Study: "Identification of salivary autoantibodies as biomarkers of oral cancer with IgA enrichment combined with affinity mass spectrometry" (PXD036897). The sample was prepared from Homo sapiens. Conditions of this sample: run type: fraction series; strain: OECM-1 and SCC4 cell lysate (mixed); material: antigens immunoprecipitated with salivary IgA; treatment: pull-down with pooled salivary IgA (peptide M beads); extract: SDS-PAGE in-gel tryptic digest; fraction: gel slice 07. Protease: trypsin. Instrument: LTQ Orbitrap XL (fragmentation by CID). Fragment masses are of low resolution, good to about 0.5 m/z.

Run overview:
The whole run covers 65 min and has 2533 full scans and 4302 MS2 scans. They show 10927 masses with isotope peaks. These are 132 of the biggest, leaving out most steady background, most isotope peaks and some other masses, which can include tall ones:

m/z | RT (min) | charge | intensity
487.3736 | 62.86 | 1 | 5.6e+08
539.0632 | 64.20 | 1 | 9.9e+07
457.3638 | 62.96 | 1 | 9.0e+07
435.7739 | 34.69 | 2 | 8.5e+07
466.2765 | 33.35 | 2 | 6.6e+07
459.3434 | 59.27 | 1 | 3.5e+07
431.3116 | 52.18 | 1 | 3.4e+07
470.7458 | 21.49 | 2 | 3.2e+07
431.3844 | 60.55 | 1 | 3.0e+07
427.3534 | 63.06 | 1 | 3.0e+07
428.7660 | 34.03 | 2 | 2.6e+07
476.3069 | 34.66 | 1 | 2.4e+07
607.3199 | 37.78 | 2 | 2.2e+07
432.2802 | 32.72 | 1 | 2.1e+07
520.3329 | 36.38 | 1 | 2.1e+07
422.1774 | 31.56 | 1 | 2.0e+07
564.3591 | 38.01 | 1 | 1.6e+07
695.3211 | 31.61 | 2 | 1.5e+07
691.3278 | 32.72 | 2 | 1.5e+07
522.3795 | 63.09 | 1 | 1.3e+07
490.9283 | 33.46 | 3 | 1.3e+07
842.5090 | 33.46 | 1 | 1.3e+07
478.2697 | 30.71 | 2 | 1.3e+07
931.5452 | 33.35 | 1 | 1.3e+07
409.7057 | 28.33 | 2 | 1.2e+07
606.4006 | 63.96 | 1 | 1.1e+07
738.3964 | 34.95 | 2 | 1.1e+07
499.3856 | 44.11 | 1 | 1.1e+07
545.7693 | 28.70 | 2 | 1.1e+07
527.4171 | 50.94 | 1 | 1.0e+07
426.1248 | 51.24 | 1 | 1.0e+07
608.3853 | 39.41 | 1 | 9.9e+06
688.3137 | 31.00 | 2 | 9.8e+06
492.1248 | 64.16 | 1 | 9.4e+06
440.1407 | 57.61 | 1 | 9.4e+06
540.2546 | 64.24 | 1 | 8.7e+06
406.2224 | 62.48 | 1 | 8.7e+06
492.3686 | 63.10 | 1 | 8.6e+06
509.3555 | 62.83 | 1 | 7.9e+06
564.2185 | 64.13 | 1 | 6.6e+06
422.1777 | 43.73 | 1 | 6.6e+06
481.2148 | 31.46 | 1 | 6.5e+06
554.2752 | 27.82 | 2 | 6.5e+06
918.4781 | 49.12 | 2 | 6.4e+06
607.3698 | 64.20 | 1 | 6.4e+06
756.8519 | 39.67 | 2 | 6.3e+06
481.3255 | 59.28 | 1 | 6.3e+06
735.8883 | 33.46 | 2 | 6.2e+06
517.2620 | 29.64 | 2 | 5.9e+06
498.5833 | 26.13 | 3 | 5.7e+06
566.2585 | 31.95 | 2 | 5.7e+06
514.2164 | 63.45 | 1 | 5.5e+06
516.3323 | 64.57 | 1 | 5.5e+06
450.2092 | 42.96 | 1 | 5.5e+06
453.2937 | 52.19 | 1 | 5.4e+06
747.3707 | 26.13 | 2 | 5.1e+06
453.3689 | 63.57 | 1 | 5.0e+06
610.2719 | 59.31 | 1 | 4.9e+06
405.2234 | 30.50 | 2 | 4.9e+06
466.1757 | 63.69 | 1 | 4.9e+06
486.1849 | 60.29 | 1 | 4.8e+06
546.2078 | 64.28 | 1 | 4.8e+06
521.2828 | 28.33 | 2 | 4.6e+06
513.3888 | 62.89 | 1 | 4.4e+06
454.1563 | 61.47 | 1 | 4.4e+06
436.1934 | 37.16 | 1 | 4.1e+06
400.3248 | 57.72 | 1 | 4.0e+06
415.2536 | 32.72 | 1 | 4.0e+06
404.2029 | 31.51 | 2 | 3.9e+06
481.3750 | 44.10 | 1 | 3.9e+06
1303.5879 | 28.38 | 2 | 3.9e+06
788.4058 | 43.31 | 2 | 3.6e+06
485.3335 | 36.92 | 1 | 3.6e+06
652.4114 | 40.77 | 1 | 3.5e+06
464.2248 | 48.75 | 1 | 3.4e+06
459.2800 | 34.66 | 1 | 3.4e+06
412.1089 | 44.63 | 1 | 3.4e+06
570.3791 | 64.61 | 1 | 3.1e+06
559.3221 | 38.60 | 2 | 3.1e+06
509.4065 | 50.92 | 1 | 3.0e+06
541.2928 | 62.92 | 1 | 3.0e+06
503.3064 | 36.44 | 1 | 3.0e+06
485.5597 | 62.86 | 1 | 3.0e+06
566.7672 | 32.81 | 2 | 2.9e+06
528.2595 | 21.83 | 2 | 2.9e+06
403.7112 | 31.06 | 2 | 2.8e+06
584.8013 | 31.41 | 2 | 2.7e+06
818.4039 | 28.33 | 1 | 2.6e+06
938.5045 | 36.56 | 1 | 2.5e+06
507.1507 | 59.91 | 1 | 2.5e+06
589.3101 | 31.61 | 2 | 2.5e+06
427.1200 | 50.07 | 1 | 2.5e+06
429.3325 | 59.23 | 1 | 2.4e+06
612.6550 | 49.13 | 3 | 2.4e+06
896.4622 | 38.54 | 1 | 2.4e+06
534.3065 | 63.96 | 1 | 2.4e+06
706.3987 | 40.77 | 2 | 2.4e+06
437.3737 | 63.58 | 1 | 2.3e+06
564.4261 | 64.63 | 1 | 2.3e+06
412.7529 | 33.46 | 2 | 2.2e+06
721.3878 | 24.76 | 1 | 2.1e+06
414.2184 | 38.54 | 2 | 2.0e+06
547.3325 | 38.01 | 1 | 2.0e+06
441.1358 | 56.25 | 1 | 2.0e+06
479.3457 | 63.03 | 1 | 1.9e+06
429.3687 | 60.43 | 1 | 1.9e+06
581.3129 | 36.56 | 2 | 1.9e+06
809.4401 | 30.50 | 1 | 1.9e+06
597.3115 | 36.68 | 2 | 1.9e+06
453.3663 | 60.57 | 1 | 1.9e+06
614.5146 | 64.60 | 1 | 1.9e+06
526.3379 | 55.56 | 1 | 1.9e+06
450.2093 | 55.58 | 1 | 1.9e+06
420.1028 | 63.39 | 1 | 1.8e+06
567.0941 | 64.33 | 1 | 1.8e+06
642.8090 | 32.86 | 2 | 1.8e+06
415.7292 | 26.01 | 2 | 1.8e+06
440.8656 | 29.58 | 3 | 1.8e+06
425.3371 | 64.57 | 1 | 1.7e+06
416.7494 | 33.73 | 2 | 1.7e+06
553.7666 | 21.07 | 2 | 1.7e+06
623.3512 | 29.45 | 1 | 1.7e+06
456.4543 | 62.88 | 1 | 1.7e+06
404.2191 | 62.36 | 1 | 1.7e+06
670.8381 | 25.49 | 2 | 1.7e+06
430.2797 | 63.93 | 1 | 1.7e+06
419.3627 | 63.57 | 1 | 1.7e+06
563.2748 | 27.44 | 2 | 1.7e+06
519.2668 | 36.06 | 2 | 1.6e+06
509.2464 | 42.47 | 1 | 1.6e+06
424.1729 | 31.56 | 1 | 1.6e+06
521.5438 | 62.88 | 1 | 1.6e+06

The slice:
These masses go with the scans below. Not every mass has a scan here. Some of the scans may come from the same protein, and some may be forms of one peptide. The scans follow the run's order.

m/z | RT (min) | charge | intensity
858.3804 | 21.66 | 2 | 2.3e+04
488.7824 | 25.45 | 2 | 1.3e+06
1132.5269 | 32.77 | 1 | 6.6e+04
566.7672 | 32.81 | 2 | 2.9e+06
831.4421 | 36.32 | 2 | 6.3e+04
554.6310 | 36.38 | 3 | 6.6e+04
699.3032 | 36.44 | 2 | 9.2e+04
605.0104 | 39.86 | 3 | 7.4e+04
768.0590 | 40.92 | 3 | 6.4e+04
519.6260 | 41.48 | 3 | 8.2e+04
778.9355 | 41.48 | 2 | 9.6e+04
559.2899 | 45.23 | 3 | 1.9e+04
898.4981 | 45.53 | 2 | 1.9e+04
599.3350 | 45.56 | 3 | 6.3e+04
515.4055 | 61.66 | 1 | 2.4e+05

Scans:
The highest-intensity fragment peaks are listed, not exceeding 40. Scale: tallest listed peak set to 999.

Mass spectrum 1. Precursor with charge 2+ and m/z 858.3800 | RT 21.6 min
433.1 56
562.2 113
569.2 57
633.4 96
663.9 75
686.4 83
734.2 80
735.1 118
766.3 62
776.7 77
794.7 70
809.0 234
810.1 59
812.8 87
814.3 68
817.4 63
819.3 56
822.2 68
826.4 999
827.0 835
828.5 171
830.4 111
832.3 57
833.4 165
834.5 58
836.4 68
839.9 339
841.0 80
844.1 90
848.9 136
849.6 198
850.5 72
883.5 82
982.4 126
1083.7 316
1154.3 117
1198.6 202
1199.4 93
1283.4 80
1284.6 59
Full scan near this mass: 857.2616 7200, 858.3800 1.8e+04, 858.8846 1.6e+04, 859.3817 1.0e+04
Annotation: y4+ = 433.1; y5+ +E = 562.2; y7+ +GD = 734.2; y8+ +V = 833.4; y10+ +SY = 1083.7; y11+ +D = 1198.6; y12++ +K = 663.9; b6+ = 633.4; b8+ +SY = 883.5; b9+ +V = 982.4; b11+ +GD = 1154.3; b12+ +E = 1283.4; prec-H2O++ = 849.6; y8+ M+1 = 834.5; y11+ M+1 = 1199.4
Proposed sequence: GM[Oxidation]GQKDSYVGDEAQSK 0.90
Protein: Actin, cytoplasmic 2 (ACTG1, P63261) (or a close relative)

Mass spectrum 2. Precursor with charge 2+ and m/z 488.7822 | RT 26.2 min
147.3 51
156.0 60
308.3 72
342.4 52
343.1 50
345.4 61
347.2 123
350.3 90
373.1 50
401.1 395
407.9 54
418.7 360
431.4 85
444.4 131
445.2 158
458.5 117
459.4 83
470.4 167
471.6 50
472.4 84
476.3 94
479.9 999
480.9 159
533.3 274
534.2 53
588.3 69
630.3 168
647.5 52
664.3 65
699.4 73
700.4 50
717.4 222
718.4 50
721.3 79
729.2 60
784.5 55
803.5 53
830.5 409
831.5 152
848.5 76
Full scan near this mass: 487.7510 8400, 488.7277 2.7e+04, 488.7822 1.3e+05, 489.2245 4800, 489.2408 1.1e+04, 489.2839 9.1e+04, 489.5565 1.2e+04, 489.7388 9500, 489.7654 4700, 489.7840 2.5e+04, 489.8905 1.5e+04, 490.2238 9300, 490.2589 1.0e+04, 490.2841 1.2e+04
Annotation: y1+ +K = 147.3; y3+ +SL = 347.2; y4+ +P = 444.4; y6+ +YN = 721.3; b4+ = 533.3; b5+ +P = 630.3; b6+ +S = 717.4; b7+ +L = 830.5; b3-H2O+ = 401.1; b6-H2O+ = 699.4; prec-H2O++ = 479.9; b4+ M+1 = 534.2; b6+ M+1 = 718.4; b7+ M+1 = 831.5
Proposed sequence: VRYNPSLK 0.98
Protein: Carbonic anhydrase 6 (CA6, P23280)

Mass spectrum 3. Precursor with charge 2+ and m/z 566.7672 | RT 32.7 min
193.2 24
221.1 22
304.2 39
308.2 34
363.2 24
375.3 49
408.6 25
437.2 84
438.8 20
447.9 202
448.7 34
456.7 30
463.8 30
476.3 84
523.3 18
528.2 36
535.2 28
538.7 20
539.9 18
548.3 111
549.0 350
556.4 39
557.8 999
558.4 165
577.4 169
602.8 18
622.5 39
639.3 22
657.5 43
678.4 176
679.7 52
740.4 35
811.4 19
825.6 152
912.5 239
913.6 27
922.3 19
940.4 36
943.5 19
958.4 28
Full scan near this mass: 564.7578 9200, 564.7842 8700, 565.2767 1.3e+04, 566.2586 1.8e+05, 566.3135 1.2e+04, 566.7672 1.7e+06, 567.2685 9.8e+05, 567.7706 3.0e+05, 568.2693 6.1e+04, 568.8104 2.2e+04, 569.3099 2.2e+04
Annotation: y2+ +ER = 304.2; y3+ +A = 375.3; y4+ +T = 476.3; y5+ +T = 577.4; y6+ +T = 678.4; y7+ +F = 825.6; y8+ +S = 912.5; y8++ = 456.7; b2+ +GY = 221.1; b3+ +S = 308.2; b5+ +FT = 556.4; b6+ +T = 657.5; b9+ +TAE = 958.4; y8-H2O++ = 447.9; b4-H2O+ = 437.2; b6-H2O+ = 639.3; b7-H2O+ = 740.4; b8-H2O+ = 811.4; b9-H2O+ = 940.4; a2+ = 193.2; a5+ = 528.2; prec-H2O++ = 557.8; y8+ M+1 = 913.6
Proposed sequence: GYSFTTTAER 0.99
Protein: Actin, cytoplasmic 2 (ACTG1, P63261) (or a close relative)

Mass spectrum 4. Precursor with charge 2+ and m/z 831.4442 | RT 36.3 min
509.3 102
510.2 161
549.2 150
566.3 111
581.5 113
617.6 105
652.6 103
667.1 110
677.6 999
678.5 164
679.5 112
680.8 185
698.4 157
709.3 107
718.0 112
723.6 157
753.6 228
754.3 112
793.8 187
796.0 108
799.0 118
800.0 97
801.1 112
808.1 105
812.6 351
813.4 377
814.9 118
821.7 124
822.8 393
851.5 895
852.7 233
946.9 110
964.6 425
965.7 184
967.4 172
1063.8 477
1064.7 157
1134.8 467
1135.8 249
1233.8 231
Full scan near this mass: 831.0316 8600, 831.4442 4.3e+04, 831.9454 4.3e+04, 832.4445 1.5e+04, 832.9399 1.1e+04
Annotation: y5+ = 677.6; y6+ +C[Propionamide] = 851.5; y7+ +L = 964.6; y8+ +V = 1063.8; y9+ +A = 1134.8; y10+ +V = 1233.8; y10++ = 617.6; y13++ +GGS = 718.0; y14++ +A = 753.6; b9+ = 698.4; b8-H2O+ = 581.5; prec-H2O++ = 822.8; y5+ M+1 = 678.5; y6+ M+1 = 852.7; y7+ M+1 = 965.7; y9+ M+1 = 1135.8
Proposed sequence: GVAGGSVAVLC[Propionamide]PYNRK 0.90
Protein: Polymeric immunoglobulin receptor (PIGR, P01833)

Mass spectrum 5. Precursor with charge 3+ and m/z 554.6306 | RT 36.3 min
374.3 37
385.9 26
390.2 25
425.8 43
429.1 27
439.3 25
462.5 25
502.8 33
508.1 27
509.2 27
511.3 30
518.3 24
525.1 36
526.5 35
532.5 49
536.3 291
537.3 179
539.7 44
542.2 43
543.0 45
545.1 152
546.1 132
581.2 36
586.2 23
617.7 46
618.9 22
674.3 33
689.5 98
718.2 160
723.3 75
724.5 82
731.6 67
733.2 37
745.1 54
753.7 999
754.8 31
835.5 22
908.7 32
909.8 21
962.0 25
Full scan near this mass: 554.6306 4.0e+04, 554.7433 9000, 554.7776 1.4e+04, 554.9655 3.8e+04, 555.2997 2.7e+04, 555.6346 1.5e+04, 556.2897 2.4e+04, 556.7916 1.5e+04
Annotation: -
Proposed sequence: not identified

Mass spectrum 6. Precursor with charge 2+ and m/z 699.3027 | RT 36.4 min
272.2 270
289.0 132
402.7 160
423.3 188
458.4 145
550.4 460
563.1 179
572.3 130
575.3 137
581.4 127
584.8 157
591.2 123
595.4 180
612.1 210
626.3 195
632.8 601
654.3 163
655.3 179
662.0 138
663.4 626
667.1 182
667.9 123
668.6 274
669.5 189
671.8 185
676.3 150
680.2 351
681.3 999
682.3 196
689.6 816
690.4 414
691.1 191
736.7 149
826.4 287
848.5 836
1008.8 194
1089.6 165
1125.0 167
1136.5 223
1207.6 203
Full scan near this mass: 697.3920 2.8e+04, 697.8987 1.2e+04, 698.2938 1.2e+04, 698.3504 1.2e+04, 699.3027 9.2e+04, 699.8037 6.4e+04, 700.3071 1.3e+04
Annotation: y5+ = 550.4; y6+ +L = 663.4; y7+ +Y = 826.4; b6+ = 572.3; b8+ +YL = 848.5; b10+ +C[Carbamidomethyl]Q = 1136.5; b11+ +A = 1207.6
Proposed sequence: LSDAGQYLC[Carbamidomethyl]QAGD 0.99
Protein: Polymeric immunoglobulin receptor (PIGR, P01833)

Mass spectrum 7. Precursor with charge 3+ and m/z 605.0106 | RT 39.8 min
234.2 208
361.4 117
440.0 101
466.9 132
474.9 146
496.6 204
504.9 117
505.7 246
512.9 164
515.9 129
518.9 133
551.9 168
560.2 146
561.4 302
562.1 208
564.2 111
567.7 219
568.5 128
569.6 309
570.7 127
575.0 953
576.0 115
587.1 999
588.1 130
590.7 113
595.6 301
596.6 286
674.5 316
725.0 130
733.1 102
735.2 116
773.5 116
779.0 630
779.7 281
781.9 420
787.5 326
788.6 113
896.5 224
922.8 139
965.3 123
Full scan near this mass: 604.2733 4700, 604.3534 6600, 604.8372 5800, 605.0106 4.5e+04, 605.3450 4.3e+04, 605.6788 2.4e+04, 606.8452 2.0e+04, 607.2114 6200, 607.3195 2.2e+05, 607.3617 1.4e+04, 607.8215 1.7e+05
Annotation: y2+ +SK = 234.2; y5+ +NVI = 560.2; y6+ +N = 674.5; y7+ +L = 787.5; y14++ = 779.0; b9-H2O++ = 504.9; b10-H2O++ = 561.4; b13-H2O++ = 725.0; y7+ M+1 = 788.6
Proposed sequence: QKAQEAEKLLNNVISK 0.90
Protein: BPI fold-containing family A member 2 (BPIFA2, Q96DR5)

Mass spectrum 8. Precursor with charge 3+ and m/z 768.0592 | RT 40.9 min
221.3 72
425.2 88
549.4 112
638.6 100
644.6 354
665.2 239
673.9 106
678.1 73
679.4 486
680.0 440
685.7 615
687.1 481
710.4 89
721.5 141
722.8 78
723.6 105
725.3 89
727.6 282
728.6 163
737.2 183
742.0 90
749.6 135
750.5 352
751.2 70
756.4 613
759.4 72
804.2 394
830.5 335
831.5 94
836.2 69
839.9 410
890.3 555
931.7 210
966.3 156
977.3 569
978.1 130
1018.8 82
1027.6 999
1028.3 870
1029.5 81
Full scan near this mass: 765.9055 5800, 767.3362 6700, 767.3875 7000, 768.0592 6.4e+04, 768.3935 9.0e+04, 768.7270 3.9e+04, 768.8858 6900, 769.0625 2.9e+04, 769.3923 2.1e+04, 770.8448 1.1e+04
Annotation: y8+ = 830.5; y9+ +T = 931.7; y12++ +ESK = 638.6; y13++ +P = 687.1; y15++ +AY = 804.2; y16++ +A = 839.9; y17++ +T = 890.3; y18++ +C[Propionamide] = 977.3; y19+++ +T = 685.7; b13++ = 737.2; y14-H2O++ = 759.4; y19-H2O++ = 1018.8; a2+ = 221.3; b9+ or y19++ = 1027.6; y8+ M+1 = 831.5
Proposed sequence: TFTC[Propionamide]TAAYPESKTPLTATLSK 0.40
Protein: Immunoglobulin heavy constant alpha 1 (IGHA1, P01876), if the peptide is right

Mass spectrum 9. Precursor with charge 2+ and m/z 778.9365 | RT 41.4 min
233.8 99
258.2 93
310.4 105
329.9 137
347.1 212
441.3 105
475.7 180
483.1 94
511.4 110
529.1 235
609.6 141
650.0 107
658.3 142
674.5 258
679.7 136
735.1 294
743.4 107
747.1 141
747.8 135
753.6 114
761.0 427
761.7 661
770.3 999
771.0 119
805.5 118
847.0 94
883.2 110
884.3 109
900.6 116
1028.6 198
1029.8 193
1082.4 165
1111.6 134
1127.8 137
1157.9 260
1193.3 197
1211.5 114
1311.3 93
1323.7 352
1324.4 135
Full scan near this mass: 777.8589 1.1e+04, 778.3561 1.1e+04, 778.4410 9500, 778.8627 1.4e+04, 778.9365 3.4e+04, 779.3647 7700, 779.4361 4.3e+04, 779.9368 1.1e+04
Annotation: y3+ +ISK = 347.1; y6+ +NNV = 674.5; y8+ +LL = 900.6; y9+ +K = 1028.6; y10+ +E = 1157.9; y12++ +EA = 679.7; y13++ +Q = 743.4; b5+ = 529.1; b10+ = 1111.6; b12+ +VI = 1323.7
Proposed sequence: AQEAEKLLNNVISK 0.99
Protein: BPI fold-containing family A member 2 (BPIFA2, Q96DR5)

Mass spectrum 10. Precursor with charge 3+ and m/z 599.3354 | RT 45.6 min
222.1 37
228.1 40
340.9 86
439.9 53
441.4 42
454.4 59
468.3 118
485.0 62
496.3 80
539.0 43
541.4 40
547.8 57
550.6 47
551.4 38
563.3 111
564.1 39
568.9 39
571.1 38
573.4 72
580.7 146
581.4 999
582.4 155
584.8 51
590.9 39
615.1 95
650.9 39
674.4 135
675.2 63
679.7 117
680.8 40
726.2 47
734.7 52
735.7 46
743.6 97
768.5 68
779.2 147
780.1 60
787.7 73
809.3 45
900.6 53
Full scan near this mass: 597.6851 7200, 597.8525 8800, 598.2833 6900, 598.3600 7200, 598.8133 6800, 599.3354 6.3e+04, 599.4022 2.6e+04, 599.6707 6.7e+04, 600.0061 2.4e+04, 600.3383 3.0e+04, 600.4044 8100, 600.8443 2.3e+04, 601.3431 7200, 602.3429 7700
Against scan 7, the neutral mass is about 17.03 Da lighter. Shared peaks include that scan's y6+, y7+ and y14++.
Annotation: y6+ = 674.4; y7+ +L = 787.7; y8+ +L = 900.6; y11++ +AEK = 615.1; y12++ +E = 679.7; y13++ +Q = 743.6; y14++ +A = 779.2; b7+ = 768.5; b2-H2O+ = 222.1; y6+ M+1 = 675.2
Proposed sequence: [Gln->pyro-Glu]-QKAQEAEKLLNNVISK 0.99
Protein: BPI fold-containing family A member 2 (BPIFA2, Q96DR5)

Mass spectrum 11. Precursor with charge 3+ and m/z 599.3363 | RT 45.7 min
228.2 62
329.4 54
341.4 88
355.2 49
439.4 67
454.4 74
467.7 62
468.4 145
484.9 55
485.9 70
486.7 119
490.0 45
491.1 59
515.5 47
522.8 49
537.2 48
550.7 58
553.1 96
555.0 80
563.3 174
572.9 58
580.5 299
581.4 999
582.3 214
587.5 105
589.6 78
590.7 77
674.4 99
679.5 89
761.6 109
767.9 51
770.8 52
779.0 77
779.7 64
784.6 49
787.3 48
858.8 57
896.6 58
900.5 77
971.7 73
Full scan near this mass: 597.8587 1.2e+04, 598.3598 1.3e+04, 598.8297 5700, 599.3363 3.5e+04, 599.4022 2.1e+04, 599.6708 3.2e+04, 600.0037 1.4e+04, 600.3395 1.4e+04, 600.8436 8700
Same precursor as scan 10 and at about the same time. Recurring here: scan 10's y6+, y7+, y8+, y12++ and y14++.
Annotation: y6+ = 674.4; y7+ +L = 787.3; y8+ +L = 900.5; y12++ = 679.5; y14++ +AQ = 779.0; b4+ = 439.4; b10-H2O++ = 553.1
Proposed sequence: [Gln->pyro-Glu]-QKAQEAEKLLNNVISK 0.90
Protein: BPI fold-containing family A member 2 (BPIFA2, Q96DR5)

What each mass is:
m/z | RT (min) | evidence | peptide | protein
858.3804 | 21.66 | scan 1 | GM[Oxidation]GQKDSYVGDEAQSK | ACTG1 (or a close relative)
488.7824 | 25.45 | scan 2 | VRYNPSLK | CA6
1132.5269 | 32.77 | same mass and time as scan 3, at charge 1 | GYSFTTTAER | ACTG1 (or a close relative)
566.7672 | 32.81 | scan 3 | GYSFTTTAER | ACTG1 (or a close relative)
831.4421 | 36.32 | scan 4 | GVAGGSVAVLC[Propionamide]PYNRK | PIGR
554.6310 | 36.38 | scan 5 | unknown | -
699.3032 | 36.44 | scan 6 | LSDAGQYLC[Carbamidomethyl]QAGD | PIGR
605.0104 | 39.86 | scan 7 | QKAQEAEKLLNNVISK | BPIFA2
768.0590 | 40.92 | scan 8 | TFTC[Propionamide]TAAYPESKTPLTATLSK (only a guess) | IGHA1, if the peptide is right
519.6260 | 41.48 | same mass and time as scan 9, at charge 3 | AQEAEKLLNNVISK | BPIFA2
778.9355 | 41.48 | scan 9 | AQEAEKLLNNVISK | BPIFA2
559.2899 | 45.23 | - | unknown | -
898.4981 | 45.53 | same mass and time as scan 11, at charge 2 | [Gln->pyro-Glu]-QKAQEAEKLLNNVISK | BPIFA2
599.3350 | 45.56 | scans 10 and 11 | [Gln->pyro-Glu]-QKAQEAEKLLNNVISK | BPIFA2
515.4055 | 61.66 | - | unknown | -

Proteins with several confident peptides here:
- Scans 1 and 3: 2 peptides of Actin, cytoplasmic 2 (ACTG1, P63261). These scans cover residues 46-61 and 197-206 of its 375 residues. Each could also come from a close relative.
- Scans 4 and 6: 2 peptides of Polymeric immunoglobulin receptor (PIGR, P01833). These scans cover residues 212-224 and 361-376 of its 764 residues.
- Scans 7, 9, 10 and 11: 2 peptides of BPI fold-containing family A member 2 (BPIFA2, Q96DR5). These scans cover residues 76-91 of its 249 residues.